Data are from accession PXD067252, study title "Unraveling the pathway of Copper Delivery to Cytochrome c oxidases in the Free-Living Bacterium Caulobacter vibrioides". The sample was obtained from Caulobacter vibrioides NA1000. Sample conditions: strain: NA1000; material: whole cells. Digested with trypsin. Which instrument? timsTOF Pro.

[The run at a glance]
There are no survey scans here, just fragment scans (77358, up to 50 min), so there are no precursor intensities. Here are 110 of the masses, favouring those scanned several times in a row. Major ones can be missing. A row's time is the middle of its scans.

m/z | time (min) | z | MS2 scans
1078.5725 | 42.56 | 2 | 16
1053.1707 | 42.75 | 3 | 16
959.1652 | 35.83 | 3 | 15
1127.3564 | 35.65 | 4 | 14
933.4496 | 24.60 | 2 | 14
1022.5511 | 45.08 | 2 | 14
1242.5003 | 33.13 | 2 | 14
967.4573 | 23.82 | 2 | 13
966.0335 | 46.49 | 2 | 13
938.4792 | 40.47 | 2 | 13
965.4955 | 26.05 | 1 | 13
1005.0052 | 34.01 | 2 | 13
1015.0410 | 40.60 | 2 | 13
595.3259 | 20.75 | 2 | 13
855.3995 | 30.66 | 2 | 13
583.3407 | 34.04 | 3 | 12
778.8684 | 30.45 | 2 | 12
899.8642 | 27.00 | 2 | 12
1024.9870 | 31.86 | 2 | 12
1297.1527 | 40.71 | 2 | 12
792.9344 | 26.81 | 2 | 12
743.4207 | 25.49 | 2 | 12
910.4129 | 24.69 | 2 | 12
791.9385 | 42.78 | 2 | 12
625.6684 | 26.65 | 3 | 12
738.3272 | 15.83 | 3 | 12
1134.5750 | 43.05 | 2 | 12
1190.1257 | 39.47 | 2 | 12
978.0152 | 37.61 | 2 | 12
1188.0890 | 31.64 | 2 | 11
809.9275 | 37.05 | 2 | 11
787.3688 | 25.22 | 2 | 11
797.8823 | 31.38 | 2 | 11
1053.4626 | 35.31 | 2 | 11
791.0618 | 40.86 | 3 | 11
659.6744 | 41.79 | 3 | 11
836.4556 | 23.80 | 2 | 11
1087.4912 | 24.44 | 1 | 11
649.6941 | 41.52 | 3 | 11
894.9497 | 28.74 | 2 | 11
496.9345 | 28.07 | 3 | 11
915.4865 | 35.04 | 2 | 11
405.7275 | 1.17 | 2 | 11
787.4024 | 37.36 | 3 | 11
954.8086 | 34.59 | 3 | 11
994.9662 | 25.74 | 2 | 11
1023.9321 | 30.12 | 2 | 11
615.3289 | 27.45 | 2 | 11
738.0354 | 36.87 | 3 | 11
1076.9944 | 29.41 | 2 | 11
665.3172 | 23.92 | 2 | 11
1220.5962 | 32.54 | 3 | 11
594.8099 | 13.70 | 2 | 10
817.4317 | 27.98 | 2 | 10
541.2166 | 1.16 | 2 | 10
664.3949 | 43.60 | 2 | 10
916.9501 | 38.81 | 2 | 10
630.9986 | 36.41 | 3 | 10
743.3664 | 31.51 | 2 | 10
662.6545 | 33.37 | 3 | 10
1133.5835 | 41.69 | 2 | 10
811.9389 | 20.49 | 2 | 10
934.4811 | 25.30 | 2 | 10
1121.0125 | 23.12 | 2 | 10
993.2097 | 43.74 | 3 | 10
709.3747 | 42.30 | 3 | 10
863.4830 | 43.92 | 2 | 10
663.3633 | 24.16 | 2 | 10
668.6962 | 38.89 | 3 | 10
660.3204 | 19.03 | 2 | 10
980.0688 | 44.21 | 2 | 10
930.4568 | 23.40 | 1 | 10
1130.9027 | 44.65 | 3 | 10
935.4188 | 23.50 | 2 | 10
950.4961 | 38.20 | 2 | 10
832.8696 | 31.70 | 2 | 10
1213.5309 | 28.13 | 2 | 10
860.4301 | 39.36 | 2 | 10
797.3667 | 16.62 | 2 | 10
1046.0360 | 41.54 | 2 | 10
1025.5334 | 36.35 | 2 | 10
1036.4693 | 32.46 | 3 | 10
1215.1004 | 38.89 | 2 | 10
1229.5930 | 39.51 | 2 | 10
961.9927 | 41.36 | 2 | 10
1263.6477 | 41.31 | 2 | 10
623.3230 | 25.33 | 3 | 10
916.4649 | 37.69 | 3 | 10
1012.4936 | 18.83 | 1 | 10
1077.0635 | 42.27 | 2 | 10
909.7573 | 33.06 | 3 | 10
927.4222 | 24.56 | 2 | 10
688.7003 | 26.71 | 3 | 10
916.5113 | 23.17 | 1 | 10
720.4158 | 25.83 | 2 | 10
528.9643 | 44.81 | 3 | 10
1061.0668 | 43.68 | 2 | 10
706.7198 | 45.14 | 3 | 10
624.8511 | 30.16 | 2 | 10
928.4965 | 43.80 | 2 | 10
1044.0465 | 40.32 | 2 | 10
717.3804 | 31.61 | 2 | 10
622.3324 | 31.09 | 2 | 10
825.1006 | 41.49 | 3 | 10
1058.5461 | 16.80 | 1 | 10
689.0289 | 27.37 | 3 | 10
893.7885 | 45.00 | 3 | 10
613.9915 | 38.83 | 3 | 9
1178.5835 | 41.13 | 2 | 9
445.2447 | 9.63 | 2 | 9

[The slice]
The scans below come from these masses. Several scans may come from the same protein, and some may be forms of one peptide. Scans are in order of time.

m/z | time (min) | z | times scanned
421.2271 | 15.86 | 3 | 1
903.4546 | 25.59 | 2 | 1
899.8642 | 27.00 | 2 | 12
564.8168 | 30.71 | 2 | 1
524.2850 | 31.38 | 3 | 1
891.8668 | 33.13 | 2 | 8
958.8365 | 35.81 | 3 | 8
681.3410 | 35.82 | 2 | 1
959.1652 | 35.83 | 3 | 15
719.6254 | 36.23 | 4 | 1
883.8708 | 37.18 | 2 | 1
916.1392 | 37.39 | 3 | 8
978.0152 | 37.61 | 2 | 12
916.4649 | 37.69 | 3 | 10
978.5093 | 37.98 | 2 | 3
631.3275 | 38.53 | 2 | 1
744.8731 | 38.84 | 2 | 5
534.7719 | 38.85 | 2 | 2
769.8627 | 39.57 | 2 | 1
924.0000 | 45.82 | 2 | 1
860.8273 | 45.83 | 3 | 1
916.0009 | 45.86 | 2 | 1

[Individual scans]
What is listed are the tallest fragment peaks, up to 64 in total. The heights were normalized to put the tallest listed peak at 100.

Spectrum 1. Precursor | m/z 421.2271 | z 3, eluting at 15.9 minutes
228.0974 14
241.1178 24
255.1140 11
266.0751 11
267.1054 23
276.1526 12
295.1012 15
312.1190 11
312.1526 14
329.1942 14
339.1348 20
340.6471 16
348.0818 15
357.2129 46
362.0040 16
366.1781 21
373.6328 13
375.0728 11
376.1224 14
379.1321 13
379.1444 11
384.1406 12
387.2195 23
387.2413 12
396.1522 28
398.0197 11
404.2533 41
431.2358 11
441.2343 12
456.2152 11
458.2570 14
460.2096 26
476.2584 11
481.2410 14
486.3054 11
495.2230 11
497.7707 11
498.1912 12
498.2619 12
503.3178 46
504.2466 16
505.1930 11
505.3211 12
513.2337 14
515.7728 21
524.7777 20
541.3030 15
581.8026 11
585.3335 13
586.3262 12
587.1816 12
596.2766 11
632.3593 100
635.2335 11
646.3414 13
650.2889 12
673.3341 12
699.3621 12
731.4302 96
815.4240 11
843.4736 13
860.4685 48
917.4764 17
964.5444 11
Best candidate: VGGSTEVEVKEK (99%)
Assignments: y2 276.1526, y6-H2O++ 357.2129, y3-NH3 387.2195, y3 404.2533, y4 503.3178, b6-H2O 513.2337, y9-H2O++ 515.7728, y9++ 524.7777, y11++ 581.8026, y5 632.3593, y6 731.4302, y7 860.4685

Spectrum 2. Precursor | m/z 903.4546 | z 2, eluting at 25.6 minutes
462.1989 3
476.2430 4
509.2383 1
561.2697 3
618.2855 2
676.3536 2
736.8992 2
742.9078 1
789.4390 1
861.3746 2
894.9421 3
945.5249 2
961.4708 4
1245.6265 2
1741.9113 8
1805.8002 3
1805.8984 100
Best candidate: AM[Oxidation]DKVGNEGVITVEEAK (99%)
Assignments: b4 462.1989, y4 476.2430, b10++ 509.2383, b5 561.2697, b6 618.2855, y6 676.3536, y14++ 736.8992, y7 789.4390, b8 861.3746, precursor-NH3++ 894.9421, y9 945.5249, y12 1245.6265, precursor 1805.8984

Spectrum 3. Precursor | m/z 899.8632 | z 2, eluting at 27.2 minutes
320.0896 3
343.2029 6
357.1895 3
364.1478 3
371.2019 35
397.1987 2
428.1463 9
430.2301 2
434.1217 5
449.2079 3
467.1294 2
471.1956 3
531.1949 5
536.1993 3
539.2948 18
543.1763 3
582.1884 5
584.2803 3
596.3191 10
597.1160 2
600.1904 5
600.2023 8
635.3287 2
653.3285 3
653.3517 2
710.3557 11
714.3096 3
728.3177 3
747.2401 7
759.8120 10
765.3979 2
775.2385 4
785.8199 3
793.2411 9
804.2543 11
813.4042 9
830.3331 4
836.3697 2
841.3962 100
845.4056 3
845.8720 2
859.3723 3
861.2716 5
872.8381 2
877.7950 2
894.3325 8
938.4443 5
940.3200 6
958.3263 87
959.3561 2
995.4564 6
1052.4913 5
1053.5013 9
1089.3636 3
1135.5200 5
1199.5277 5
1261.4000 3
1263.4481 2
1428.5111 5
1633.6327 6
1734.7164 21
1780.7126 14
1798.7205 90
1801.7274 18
Best candidate: KGGGAPAGGGMPGGM[Oxidation]GDM[Oxidation]DF (99%)
Assignments: int. M[Oxidation]GD 320.0896, y3-CH4SO 364.1478, b5 371.2019, y3 428.1463, y5-CH4SO 536.1993, b7 539.2948, y4 543.1763, y5-H2O 582.1884, b8 596.3191, y5 600.2023, b9-H2O 635.3287, b9 653.3285, b10 710.3557, y6 747.2401, b18++ 759.8120, y7 804.2543, a11 813.4042, b11 841.3962, y8 861.2716, y9-CH4SO 894.3325, b12 938.4443, y9-H2O 940.3200, y9 958.3263, b13 995.4564, b14 1052.4913, y10 1089.3636, b15 1199.5277, y15 1428.5111, b19 1633.6327, precursor 1798.7205

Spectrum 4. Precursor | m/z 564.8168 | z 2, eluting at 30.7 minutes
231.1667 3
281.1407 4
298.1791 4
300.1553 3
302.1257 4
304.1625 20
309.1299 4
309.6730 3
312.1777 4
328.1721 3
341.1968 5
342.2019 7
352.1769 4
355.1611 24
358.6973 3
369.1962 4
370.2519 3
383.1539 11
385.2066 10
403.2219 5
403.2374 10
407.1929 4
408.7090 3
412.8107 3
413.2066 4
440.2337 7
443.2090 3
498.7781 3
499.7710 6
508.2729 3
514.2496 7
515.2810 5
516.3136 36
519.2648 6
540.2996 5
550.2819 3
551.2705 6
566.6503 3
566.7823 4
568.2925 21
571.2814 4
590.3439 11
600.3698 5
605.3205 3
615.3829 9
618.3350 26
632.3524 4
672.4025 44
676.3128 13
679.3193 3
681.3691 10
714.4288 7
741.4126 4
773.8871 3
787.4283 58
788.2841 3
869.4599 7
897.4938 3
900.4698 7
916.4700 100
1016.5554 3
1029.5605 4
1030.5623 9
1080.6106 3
Best candidate: VLEN[Deamidated]GVLVER (99%)
Assignments: y2 304.1625, b3 342.2019, int. N[Deamidated]GVL 385.2066, b5 514.2496, y9++ 515.2810, y4 516.3136, y5 615.3829, y6 672.4025, y7 787.4283, y8 916.4700, y9 1029.5605

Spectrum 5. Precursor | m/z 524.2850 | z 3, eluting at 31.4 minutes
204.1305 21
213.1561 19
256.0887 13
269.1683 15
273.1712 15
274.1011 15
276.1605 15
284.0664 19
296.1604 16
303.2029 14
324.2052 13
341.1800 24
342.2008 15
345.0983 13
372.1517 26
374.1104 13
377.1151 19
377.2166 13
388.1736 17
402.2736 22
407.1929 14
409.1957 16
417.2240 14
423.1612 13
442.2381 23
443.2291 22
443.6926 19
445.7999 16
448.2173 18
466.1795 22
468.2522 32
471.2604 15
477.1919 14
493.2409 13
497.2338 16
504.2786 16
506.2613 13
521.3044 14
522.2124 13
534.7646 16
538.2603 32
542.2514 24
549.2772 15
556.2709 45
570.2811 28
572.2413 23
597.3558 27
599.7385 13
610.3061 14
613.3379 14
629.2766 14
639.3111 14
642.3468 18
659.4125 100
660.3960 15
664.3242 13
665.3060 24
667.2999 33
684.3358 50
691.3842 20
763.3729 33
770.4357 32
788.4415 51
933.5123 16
Best candidate: QIAENAGVEGSIVVGK (99%)
Assignments: y2 204.1305, b3-NH3 296.1604, y3 303.2029, int. ENAG 372.1517, y4 402.2736, b4 442.2381, b5-H2O 538.2603, b5 556.2709, y7 659.4125, b7-NH3 667.2999, b7 684.3358, y8-H2O 770.4357, y8 788.4415

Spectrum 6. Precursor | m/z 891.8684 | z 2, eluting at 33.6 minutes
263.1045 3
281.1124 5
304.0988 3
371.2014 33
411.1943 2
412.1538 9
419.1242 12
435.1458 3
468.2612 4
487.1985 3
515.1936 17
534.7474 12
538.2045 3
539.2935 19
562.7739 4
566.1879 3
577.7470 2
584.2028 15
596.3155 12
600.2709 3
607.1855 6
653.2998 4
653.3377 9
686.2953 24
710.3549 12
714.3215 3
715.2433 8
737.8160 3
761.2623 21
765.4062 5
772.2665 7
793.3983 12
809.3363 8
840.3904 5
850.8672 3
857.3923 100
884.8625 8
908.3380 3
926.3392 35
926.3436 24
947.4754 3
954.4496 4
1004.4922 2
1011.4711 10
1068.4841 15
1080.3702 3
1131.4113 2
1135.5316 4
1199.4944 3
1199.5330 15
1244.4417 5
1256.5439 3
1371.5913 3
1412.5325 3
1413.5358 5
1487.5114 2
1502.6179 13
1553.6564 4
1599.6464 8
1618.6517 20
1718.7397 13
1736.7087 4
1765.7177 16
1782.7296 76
Relative to scan 3, the neutral mass is about 15.99 Da lighter. Recurring here: that scan's b5, b7, b8, b9, b10 and b15. Shifted by that mass: scan 3's y3 to 412.1538, y5 to 584.2028, y15 to 1412.5325.
Best candidate: KGGGAPAGGGM[Oxidation]PGGMGDMDF (99%)
Assignments: y2-H2O 263.1045, y2 281.1124, int. MGD 304.0988, b5 371.2014, y3 412.1538, int. GDMD 419.1242, b6 468.2612, int. PAGGGM[Oxidation] 487.1985, int. PGGMGD 515.1936, b14++ 534.7474, b7 539.2935, y5-H2O 566.1879, y5 584.2028, b8 596.3155, b15++ 600.2709, b9 653.3377, b17++ 686.2953, b10 710.3549, y6 715.2433, y7 772.2665, b11-CH4SO 793.3983, b19++ 809.3363, b11 857.3923, y9-H2O 908.3380, y9 926.3392, b13-CH4SO 947.4754, b12 954.4496, b14-CH4SO 1004.4922, b13 1011.4711, b14 1068.4841, b15-CH4SO 1135.5316, b15 1199.5330, y13 1244.4417, b16 1256.5439, b17 1371.5913, y15 1412.5325, y15 M+1 1413.5358, b18 1502.6179, b19-CH4SO 1553.6564, b19-H2O 1599.6464, precursor 1782.7296

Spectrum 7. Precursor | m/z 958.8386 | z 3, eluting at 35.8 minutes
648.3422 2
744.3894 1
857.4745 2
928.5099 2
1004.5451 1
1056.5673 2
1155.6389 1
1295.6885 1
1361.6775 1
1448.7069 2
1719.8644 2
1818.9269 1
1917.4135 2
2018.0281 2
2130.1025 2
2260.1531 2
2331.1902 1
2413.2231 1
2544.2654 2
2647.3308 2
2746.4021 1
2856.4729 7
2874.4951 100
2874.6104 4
Best candidate: KVTTNAEIAQVGTISANGDKEVGEMIAK (99%)
Assignments: y6 648.3422, b7 744.3894, b8 857.4745, b9 928.5099, y9 1004.5451, b10 1056.5673, b11 1155.6389, b13-H2O 1295.6885, y13 1361.6775, y14 1448.7069, y17 1719.8644, y18 1818.9269, y20 2018.0281, y22 2260.1531, y23 2331.1902, b24 2413.2231, b25 2544.2654, y26 2647.3308, y27 2746.4021, precursor 2874.4951

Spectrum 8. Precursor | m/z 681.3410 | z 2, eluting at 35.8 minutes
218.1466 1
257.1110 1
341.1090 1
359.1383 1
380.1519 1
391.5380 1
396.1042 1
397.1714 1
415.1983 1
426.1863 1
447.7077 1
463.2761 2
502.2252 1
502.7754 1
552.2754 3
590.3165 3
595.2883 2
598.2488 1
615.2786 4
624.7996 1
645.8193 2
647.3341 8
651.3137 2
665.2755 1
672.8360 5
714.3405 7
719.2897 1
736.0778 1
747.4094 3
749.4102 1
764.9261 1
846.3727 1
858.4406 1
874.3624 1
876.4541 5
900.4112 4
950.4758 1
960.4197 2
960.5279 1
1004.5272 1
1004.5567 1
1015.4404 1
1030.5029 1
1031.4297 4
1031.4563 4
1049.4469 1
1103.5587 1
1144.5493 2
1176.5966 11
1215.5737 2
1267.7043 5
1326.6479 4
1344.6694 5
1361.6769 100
Against scan 7, this peptide measures about 1512.83 Da lighter. The peaks in common include that scan's y9. Shifted by that mass: scan 7's b24 to 900.4112 (b9 here), b25 to 1031.4563 (b10 here).
Best candidate: ANGDKEVGEMIAK (99%)
Assignments: y2 218.1466, b4-NH3 341.1090, int. NGDK 415.1983, y9++ 502.7754, b6-NH3 598.2488, b6 615.2786, y12++ 645.8193, precursor-NH3++ 672.8360, b7 714.3405, y7 747.4094, y8-H2O 858.4406, y8 876.4541, b9 900.4112, y9 1004.5567, b10 1031.4563, b11 1144.5493, y11 1176.5966, b12 1215.5737, precursor 1361.6769

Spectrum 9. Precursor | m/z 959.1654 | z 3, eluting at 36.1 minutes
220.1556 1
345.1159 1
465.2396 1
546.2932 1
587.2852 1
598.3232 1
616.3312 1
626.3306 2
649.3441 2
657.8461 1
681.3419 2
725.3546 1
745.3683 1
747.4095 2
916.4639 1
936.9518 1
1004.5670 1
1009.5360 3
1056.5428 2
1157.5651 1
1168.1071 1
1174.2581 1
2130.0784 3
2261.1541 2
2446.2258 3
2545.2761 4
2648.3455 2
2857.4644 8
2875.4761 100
Relative to scan 7, the neutral mass is about 0.98 Da heavier. Moved by the same mass: that scan's b7 to 745.3683, b25 to 2545.2761, y26 to 2648.3455.
Best candidate: KVTTN[Deamidated]AEIAQVGTISANGDKEVGEMIAK (80%); else something else (20%)
Assignments: b6-H2O 598.3232, b6 616.3312, b13-NH3++ 649.3441, b13++ 657.8461, y13++ 681.3419, b7 745.3683, y7 747.4095, y27+++ 916.4639, b21-NH3++ 1056.5428, y23-NH3++ 1157.5651, y24 2446.2258, b25 2545.2761, y26 2648.3455, precursor 2875.4761

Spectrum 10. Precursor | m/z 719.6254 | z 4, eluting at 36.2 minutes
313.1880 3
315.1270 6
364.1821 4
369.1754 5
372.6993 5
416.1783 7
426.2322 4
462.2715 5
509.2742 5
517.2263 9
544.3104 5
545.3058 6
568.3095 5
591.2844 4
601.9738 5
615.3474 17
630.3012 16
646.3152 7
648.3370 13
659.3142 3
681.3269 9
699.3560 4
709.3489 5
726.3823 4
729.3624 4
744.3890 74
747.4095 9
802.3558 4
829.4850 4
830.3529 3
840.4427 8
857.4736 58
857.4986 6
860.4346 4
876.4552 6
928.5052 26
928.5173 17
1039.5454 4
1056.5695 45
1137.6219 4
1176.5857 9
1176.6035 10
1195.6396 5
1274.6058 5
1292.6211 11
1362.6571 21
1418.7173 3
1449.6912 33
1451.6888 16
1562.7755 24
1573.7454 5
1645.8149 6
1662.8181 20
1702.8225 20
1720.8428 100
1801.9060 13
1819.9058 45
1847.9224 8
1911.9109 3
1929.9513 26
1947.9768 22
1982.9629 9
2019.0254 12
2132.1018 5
Compared with scan 7, this peptide measures about 0.98 Da heavier. Recurring here: that scan's b7, b8, b9, b10 and y6. Shifted by that mass: scan 7's y13 to 1362.6571, y14 to 1449.6912, y17 to 1720.8428, y18 to 1819.9058, y20 to 2019.0254.
Best candidate: KVTTNAEIAQVGTISAN[Deamidated]GDKEVGEMIAK (98%)
Assignments: int. IAQ 313.1880, b7-NH3++ 364.1821, b7++ 372.6993, int. TNAE 416.1783, y4 462.2715, b5 544.3104, b6 615.3474, y12++ 646.3152, y6 648.3370, b7-H2O 726.3823, b7 744.3890, y7 747.4095, b8-NH3 840.4427, b8 857.4736, y8 876.4552, b9 928.5052, b10-NH3 1039.5454, b10 1056.5695, b11-H2O 1137.6219, y11 1176.5857, b12-NH3 1195.6396, y12-NH3 1274.6058, y13 1362.6571, y14 1449.6912, y15 1562.7755, y16-H2O 1645.8149, y17-H2O 1702.8225, y17 1720.8428, y18-H2O 1801.9060, y18 1819.9058, y19-H2O 1929.9513, y19 1947.9768, y20 2019.0254, y21 2132.1018

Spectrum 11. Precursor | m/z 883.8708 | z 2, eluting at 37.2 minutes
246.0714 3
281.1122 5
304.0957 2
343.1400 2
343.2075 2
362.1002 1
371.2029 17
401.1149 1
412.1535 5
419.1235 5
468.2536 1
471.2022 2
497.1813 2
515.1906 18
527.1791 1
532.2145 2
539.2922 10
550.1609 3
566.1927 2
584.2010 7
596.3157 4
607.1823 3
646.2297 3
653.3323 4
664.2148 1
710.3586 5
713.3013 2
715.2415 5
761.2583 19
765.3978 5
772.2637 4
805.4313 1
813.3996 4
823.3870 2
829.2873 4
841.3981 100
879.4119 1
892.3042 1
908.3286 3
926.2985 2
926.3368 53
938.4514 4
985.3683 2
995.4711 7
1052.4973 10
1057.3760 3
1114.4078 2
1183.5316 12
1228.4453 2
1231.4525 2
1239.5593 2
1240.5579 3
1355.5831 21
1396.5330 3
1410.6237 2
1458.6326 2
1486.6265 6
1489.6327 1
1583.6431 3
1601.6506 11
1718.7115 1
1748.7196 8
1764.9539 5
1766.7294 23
Against scan 6, this peptide measures about 16.00 Da lighter. Shared peaks include that scan's b9, b10, y2, y3, y5, y6, y7 and y9. Shifted by that mass: scan 6's b11 to 841.3981, b12 to 938.4514, b13 to 995.4711, b14 to 1052.4973, b15 to 1183.5316.
Best candidate: KGGGAPAGGGMPGGMGDMDF (99%)
Assignments: y2 281.1122, int. MGD 304.0957, a5 343.2075, int. DMD 362.1002, b5 371.2029, y3 412.1535, int. GDMD 419.1235, b6 468.2536, int. PAGGGM 471.2022, int. PGGMGD 515.1906, y4 527.1791, b7 539.2922, y5-H2O 566.1927, y5 584.2010, b8 596.3157, b9 653.3323, b10 710.3586, y6 715.2415, y7 772.2637, a11 813.3996, b11-H2O 823.3870, y8 829.2873, b11 841.3981, y9-H2O 908.3286, y9 926.3368, b12 938.4514, b13 995.4711, b14 1052.4973, y10 1057.3760, y11 1114.4078, b15 1183.5316, y13 1228.4453, b16 1240.5579, b17 1355.5831, y15 1396.5330, a18 1458.6326, b18 1486.6265, b19-H2O 1583.6431, b19 1601.6506, precursor 1766.7294

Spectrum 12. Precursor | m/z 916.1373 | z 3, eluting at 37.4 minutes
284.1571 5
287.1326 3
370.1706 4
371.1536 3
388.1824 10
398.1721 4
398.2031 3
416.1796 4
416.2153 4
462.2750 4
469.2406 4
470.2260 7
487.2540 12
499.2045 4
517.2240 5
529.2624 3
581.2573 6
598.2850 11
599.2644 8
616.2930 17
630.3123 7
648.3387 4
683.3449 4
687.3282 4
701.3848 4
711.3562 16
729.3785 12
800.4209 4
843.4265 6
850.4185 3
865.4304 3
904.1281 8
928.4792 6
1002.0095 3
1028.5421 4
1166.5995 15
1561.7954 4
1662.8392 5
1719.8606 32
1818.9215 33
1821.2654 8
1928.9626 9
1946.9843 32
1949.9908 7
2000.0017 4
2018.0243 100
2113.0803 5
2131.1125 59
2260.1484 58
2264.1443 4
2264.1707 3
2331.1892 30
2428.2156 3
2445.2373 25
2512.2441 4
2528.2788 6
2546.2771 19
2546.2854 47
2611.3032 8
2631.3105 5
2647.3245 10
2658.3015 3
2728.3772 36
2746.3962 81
Against scan 7, the neutral mass is about 128.10 Da lighter. Shared peaks include that scan's y6, y17, y18, y20, y22, y23 and y26. Shifted by that mass: that scan's b7 to 616.2930 (b6 here), b8 to 729.3785 (b7 here), b9 to 800.4209 (b8 here), b10 to 928.4792 (b9 here).
Best candidate: VTTNAEIAQVGTISANGDKEVGEMIAK (99%)
Assignments: b3-H2O 284.1571, int. TTNA 388.1824, b4-H2O 398.2031, int. TNAE 416.1796, b4 416.2153, y4 462.2750, b5-H2O 469.2406, b5-NH3 470.2260, b5 487.2540, b6-H2O 598.2850, b6-NH3 599.2644, b6 616.2930, y6 648.3387, a7 701.3848, b7 729.3785, b8 800.4209, b9 928.4792, y15 1561.7954, y16 1662.8392, y17 1719.8606, y18 1818.9215, y19-H2O 1928.9626, y19 1946.9843, b20 2000.0017, y20 2018.0243, y21-H2O 2113.0803, y21 2131.1125, y22 2260.1484, y23 2331.1892, y24-NH3 2428.2156, y24 2445.2373, b25-NH3 2512.2441, y25-H2O 2528.2788, y25 2546.2771, y26 2647.3245, precursor 2746.3962

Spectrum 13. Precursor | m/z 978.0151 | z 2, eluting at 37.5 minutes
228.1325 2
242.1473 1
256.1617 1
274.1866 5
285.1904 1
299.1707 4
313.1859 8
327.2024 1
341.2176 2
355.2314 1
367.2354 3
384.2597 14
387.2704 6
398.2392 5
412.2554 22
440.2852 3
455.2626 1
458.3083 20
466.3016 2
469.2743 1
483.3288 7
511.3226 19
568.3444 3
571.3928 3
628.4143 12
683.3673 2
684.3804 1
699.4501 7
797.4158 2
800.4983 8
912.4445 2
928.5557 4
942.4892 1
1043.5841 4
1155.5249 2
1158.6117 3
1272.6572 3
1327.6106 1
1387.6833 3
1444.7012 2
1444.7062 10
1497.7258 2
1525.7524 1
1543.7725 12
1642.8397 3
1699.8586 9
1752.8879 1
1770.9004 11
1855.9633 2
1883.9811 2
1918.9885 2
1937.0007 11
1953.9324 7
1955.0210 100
Best candidate: ALAGVVGDNDDQTAGIAIVR (99%)
Assignments: int. AGV 228.1325, y2 274.1866, a4 285.1904, b4 313.1859, int. AGVV 327.2024, int. LAGV 341.2176, int. GIAI 355.2314, a5 384.2597, y3 387.2704, b5 412.2554, y4 458.3083, a6 483.3288, b6 511.3226, b7 568.3444, y5 571.3928, y6 628.4143, b8 683.3673, y7 699.4501, b9 797.4158, y8 800.4983, b10 912.4445, y9 928.5557, y19++ 942.4892, y10 1043.5841, b12 1155.5249, y11 1158.6117, y12 1272.6572, b14 1327.6106, y13 1387.6833, y14 1444.7012, b16 1497.7258, y15-H2O 1525.7524, y15 1543.7725, y16 1642.8397, y17 1699.8586, y18-H2O 1752.8879, y18 1770.9004, y19 1883.9811, precursor 1955.0210

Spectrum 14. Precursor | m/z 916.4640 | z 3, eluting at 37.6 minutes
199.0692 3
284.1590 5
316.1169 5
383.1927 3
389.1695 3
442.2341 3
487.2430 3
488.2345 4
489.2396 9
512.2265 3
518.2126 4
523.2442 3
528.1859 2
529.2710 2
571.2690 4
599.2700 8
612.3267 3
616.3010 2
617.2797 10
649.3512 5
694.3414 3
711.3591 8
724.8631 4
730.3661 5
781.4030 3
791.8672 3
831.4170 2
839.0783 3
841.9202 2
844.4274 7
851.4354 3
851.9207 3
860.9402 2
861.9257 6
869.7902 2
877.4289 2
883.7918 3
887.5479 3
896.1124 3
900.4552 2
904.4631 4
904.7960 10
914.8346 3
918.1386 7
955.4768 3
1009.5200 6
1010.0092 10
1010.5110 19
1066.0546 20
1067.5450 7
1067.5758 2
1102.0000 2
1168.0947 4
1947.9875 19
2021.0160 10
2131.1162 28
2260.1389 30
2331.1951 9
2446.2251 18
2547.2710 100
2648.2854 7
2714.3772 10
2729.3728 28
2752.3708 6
Relative to scan 12, the neutral mass is about 0.98 Da heavier. Shared peaks include scan 12's y21, y22 and y23. Moved by the same mass: that scan's b5 to 488.2345, b6 to 617.2797, b7 to 730.3661, y24 to 2446.2251, y25 to 2547.2710.
Best candidate: VTTN[Deamidated]AEIAQVGTISANGDKEVGEMIAK (85%); else something else (15%)
Assignments: b3-H2O 284.1590, int. N[Deamidated]AE 316.1169, int. TTN[Deamidated]A 389.1695, int. EIAQ 442.2341, b5 488.2345, b6-H2O 599.2700, b6 617.2797, y14++ 724.8631, b7 730.3661, y15++ 781.4030, y17-H2O++ 851.4354, y17-NH3++ 851.9207, y20++ 1009.5200, b10-H2O 1010.5110, y21++ 1066.0546, b11-H2O 1067.5450, y21 2131.1162, y22 2260.1389, y23 2331.1951, y24 2446.2251, y25 2547.2710

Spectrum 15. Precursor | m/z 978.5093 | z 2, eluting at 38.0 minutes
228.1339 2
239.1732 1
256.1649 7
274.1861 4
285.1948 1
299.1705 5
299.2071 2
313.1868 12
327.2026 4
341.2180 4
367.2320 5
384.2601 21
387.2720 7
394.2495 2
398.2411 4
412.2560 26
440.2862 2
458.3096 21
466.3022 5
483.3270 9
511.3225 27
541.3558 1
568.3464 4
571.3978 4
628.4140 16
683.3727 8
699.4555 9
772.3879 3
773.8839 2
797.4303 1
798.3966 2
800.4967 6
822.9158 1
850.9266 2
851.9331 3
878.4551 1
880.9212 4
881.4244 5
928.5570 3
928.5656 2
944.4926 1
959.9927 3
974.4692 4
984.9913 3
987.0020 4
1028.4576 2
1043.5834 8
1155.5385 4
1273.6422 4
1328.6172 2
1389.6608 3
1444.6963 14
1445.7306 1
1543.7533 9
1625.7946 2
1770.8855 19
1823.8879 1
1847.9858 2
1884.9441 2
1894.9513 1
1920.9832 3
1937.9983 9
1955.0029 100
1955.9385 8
Best candidate: ALAGVVGDNDDQTAGIAIVR as its M+1 isotope (85%); else something else (15%)
Assignments: int. AGV 228.1339, b3 256.1649, y2 274.1861, b4 313.1868, int. AGVV 327.2026, int. LAGV 341.2180, a5 384.2601, y3 387.2720, b5-H2O 394.2495, b5 412.2560, y4 458.3096, a6 483.3270, b6 511.3225, b7 568.3464, y5 571.3978, y6 628.4140, b8 683.3727, y7 699.4555, y15++ 772.3879, y8 800.4967, y9 928.5570, y10 1043.5834, b12 1155.5385, y14 1444.6963, y15 1543.7533, y16-NH3 1625.7946, y18 1770.8855

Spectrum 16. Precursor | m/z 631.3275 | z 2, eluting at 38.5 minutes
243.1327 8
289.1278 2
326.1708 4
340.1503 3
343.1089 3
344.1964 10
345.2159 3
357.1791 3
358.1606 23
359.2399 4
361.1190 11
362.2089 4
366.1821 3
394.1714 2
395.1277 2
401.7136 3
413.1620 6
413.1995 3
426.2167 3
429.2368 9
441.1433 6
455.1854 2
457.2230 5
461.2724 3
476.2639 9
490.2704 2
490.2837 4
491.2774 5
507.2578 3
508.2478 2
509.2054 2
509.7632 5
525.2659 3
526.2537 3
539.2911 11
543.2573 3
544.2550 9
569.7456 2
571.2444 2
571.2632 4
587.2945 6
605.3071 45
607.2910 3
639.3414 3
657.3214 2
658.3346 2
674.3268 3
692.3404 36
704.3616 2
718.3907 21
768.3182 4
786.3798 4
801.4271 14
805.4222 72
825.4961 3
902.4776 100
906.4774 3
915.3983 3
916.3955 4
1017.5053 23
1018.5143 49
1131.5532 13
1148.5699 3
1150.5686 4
Best candidate: LEN[Deamidated]VSLEMLGR (99%)
Assignments: b2 243.1327, b3-H2O 340.1503, b3 358.1606, a4 429.2368, b4 457.2230, y4 476.2639, b5-H2O 526.2537, b5 544.2550, y5-H2O 587.2945, y5 605.3071, b6-H2O 639.3414, y6 718.3907, b7 786.3798, y7 805.4222, y10 1148.5699

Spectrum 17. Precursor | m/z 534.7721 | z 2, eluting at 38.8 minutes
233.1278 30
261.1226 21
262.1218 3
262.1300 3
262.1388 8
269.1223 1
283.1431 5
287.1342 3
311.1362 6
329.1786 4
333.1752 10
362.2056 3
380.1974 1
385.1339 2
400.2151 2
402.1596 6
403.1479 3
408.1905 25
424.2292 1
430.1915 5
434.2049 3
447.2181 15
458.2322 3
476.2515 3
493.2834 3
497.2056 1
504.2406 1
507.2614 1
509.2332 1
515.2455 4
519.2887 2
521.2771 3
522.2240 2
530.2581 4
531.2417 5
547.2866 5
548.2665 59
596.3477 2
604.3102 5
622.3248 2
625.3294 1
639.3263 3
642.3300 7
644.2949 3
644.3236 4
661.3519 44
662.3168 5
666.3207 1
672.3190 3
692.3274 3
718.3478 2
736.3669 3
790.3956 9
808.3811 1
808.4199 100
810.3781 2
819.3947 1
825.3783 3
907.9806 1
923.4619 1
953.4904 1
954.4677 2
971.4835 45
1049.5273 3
Best candidate: PYFITNADK (99%)
Assignments: a2 233.1278, b2 261.1226, y2 262.1388, int. TNA-H2O 269.1223, int. YF-CO 283.1431, int. TNA 287.1342, int. YF 311.1362, y3 333.1752, int. FIT 362.2056, a3 380.1974, int. TNAD 402.1596, b3 408.1905, y4-NH3 430.1915, y4 447.2181, int. FITN 476.2515, a4 493.2834, b4 521.2771, y5-H2O 530.2581, y5-NH3 531.2417, y5 548.2665, b5-H2O 604.3102, b5 622.3248, y6-NH3 644.3236, y6 661.3519, b6-H2O 718.3478, b6 736.3669, y7 808.4199, y8-NH3 954.4677, y8 971.4835

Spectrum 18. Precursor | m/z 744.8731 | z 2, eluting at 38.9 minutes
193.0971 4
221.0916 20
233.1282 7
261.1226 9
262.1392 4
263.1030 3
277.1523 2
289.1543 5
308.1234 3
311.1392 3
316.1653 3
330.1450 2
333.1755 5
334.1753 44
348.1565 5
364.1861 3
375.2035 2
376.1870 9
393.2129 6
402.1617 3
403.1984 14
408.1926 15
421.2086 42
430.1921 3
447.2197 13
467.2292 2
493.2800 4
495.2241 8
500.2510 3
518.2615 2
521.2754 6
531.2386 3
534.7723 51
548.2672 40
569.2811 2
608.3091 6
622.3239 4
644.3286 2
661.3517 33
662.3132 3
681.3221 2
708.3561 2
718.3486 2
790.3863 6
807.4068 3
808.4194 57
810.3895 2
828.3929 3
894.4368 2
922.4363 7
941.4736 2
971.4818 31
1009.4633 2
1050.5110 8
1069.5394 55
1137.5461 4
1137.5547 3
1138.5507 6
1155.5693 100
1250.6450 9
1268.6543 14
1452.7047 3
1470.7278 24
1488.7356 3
Relative to scan 17, the neutral mass is about 420.20 Da heavier. Shared peaks include scan 17's y2, y3, y4, y5, y6, y7 and y8. Shifted by that mass: that scan's b2 to 681.3221 (b6 here), b3 to 828.3929 (b7 here), b4 to 941.4736 (b8 here).
Best candidate: GYLSPYFITNADK (99%)
Assignments: a2 193.0971, b2 221.0916, int. PY-CO 233.1282, int. PY 261.1226, y2 262.1392, int. YL 277.1523, int. YF 311.1392, b3-H2O 316.1653, int. SPY-H2O 330.1450, y3 333.1755, b3 334.1753, int. SPY 348.1565, int. YLS 364.1861, a4 393.2129, int. TNAD 402.1617, b4-H2O 403.1984, int. PYF 408.1926, b4 421.2086, y4-NH3 430.1921, y4 447.2197, int. SPYF 495.2241, b5-H2O 500.2510, b5 518.2615, int. PYFI 521.2754, y5-NH3 531.2386, y9++ 534.7723, y5 548.2672, y10-H2O++ 569.2811, int. PYFIT 622.3239, y6-NH3 644.3286, y6 661.3517, b6 681.3221, y7 808.4194, b7-H2O 810.3895, b7 828.3929, b8 941.4736, y8 971.4818, y10-H2O 1137.5547, b10-H2O 1138.5507, y10 1155.5693, y11-H2O 1250.6450, y11 1268.6543, precursor 1488.7356

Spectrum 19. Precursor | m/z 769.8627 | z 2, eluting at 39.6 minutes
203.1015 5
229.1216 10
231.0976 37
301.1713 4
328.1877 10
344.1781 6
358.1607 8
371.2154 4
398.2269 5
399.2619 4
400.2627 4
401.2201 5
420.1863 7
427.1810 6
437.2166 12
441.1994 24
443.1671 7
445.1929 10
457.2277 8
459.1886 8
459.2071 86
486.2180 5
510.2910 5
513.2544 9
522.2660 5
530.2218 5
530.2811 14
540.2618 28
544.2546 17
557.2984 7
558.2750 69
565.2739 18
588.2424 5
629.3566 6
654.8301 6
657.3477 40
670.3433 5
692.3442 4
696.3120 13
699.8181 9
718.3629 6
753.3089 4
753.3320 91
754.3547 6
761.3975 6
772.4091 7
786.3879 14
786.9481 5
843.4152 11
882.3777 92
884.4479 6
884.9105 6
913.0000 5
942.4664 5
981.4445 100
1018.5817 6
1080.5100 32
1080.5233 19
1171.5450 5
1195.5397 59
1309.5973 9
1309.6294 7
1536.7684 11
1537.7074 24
Best candidate: TELDVVEGMQFDR (99%)
Assignments: a2 203.1015, b2 231.0976, int. LDV 328.1877, b3 344.1781, int. ELD 358.1607, y3-NH3 420.1863, y3 437.2166, b4-H2O 441.1994, int. ELDV 457.2277, b4 459.2071, a5 530.2811, b5-H2O 540.2618, b5 558.2750, y4 565.2739, b6 657.3477, y5 696.3120, y6 753.3320, b7 786.3879, b8 843.4152, y7 882.3777, y8 981.4445, y9 1080.5100, y10 1195.5397

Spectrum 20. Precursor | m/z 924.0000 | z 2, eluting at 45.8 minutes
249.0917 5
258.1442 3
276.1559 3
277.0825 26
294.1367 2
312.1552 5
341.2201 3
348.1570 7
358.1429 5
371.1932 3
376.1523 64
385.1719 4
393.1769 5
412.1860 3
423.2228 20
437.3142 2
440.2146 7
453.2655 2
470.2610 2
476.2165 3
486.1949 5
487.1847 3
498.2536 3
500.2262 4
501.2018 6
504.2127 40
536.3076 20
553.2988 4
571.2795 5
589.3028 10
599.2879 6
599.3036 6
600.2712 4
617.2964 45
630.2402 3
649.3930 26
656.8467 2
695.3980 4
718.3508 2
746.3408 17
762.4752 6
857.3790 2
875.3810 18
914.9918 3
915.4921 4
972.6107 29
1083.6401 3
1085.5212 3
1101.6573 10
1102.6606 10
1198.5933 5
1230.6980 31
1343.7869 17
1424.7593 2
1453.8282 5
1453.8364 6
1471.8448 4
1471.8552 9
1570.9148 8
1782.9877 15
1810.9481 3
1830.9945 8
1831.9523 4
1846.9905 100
Best candidate: M[Oxidation]EVQLEEPLILLFEK (99%)
Assignments: a2 249.0917, y2-H2O 258.1442, y2 276.1559, b2 277.0825, b3-CH4SO 312.1552, int. VQL 341.2201, a3 348.1570, b3-H2O 358.1429, int. QLE 371.1932, b3 376.1523, y3 423.2228, int. PLIL 437.3142, b4-CH4SO 440.2146, int. EVQL 470.2610, a4 476.2165, b4-H2O 486.1949, b4-NH3 487.1847, b4 504.2127, y4 536.3076, b5-CH4SO 553.2988, a5 589.3028, b5-H2O 599.2879, b5-NH3 600.2712, b5 617.2964, y5 649.3930, b6 746.3408, y6 762.4752, b7-H2O 857.3790, b7 875.3810, precursor-H2O++ 914.9918, precursor-NH3++ 915.4921, y8 972.6107, y9-H2O 1083.6401, b9 1085.5212, y9 1101.6573, y9 M+1 1102.6606, b10 1198.5933, y10 1230.6980, y11 1343.7869, b12 1424.7593, y12-H2O 1453.8282, y12 1471.8448, y13 1570.9148, precursor 1846.9905

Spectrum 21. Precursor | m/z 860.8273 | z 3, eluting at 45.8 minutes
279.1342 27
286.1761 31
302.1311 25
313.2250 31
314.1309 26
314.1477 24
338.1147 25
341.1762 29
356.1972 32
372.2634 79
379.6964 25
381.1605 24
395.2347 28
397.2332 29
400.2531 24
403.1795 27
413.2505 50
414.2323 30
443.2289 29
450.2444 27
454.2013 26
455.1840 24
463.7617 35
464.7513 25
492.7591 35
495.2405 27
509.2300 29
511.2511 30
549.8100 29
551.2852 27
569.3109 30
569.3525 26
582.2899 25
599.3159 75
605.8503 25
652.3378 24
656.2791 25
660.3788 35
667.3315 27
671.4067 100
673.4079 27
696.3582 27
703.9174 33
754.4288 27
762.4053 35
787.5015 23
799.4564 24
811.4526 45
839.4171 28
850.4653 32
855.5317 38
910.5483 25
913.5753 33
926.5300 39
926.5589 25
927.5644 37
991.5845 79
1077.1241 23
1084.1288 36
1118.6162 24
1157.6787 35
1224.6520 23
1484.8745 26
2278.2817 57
Best candidate: TALQNAASVAGLLITTEAAIVEAPKK (90%)
Assignments: b3 286.1761, int. QNA 314.1477, y3 372.2634, b4 414.2323, b5-NH3 511.2511, b6-NH3 582.2899, b6 599.3159, b7-H2O 652.3378, y6 671.4067, b9-NH3 839.4171, y8 855.5317, y9 926.5589, y20++ 991.5845, y22++ 1084.1288, y23-NH3 2278.2817

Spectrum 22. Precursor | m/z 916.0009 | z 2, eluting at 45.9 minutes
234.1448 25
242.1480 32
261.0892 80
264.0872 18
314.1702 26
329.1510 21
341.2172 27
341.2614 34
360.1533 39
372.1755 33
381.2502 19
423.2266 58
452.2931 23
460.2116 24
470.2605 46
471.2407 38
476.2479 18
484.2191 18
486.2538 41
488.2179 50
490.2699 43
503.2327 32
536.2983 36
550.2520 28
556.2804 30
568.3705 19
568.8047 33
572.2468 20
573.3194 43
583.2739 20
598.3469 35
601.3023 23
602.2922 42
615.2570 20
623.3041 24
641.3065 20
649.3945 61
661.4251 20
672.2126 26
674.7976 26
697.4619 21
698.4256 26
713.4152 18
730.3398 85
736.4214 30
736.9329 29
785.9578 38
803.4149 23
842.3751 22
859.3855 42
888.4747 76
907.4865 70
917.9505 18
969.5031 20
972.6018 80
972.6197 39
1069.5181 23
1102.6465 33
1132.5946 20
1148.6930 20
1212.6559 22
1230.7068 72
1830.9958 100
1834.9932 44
Against scan 20, the neutral mass is about 16.00 Da lighter. Recurring here: scan 20's y3, y4, y5, y8 and y10. Shifted by that mass: scan 20's b2 to 261.0892, b3 to 360.1533, b4 to 488.2179, b5 to 601.3023, b6 to 730.3398.
Best candidate: MEVQLEEPLILLFEK (99%)
Assignments: b2 261.0892, int. VQL 341.2172, b3 360.1533, int. LEE 372.1755, y3 423.2266, int. EVQL 470.2605, b4 488.2179, y4 536.2983, b5 601.3023, y5 649.3945, int. PLILLF 697.4619, b6 730.3398, y12++ 736.4214, y13++ 785.9578, b7-NH3 842.3751, b7 859.3855, precursor-NH3++ 907.4865, y8 972.6197, b9 1069.5181, y10 1230.7068, precursor 1830.9958

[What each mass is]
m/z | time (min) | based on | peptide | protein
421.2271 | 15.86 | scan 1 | VGGSTEVEVKEK | groEL
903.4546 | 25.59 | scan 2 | AM[Oxidation]DKVGNEGVITVEEAK | groEL
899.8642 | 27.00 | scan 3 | KGGGAPAGGGMPGGM[Oxidation]GDM[Oxidation]DF | groEL
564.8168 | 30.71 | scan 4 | VLEN[Deamidated]GVLVER | hisI
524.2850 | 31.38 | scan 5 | QIAENAGVEGSIVVGK | groEL
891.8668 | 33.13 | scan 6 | KGGGAPAGGGM[Oxidation]PGGMGDMDF | groEL
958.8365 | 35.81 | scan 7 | KVTTNAEIAQVGTISANGDKEVGEMIAK | groEL
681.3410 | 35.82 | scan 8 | ANGDKEVGEMIAK | groEL
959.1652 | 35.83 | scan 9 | KVTTN[Deamidated]AEIAQVGTISANGDKEVGEMIAK (uncertain) | groEL, if the peptide is right
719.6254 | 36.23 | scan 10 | KVTTNAEIAQVGTISAN[Deamidated]GDKEVGEMIAK | groEL
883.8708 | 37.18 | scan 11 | KGGGAPAGGGMPGGMGDMDF | groEL
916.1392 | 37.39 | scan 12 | VTTNAEIAQVGTISANGDKEVGEMIAK | groEL
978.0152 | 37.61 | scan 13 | ALAGVVGDNDDQTAGIAIVR | groEL
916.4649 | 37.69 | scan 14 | VTTN[Deamidated]AEIAQVGTISANGDKEVGEMIAK | groEL
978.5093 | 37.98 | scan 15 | ALAGVVGDNDDQTAGIAIVR as its M+1 isotope | groEL
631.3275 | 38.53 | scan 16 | LEN[Deamidated]VSLEMLGR | groEL
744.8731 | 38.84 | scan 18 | GYLSPYFITNADK | groEL
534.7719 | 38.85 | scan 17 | PYFITNADK | groEL
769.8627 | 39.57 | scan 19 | TELDVVEGMQFDR | groEL
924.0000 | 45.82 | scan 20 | M[Oxidation]EVQLEEPLILLFEK | groEL
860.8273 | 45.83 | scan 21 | TALQNAASVAGLLITTEAAIVEAPKK | groEL
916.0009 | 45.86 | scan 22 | MEVQLEEPLILLFEK | groEL

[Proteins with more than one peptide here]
- Scans 1, 2, 3, 5, 6, 7, 8, 10, 11, 12, 13, 14, 15, 16, 17, 18, 19, 20, 21 and 22: 14 peptides of Chaperonin GroEL (groEL, B8H163). These scans cover residues 137-181, 185-225, 309-319, 381-392, 425-444, 453-468 and 503-547 of its 547 residues. Scan 9 may belong here too.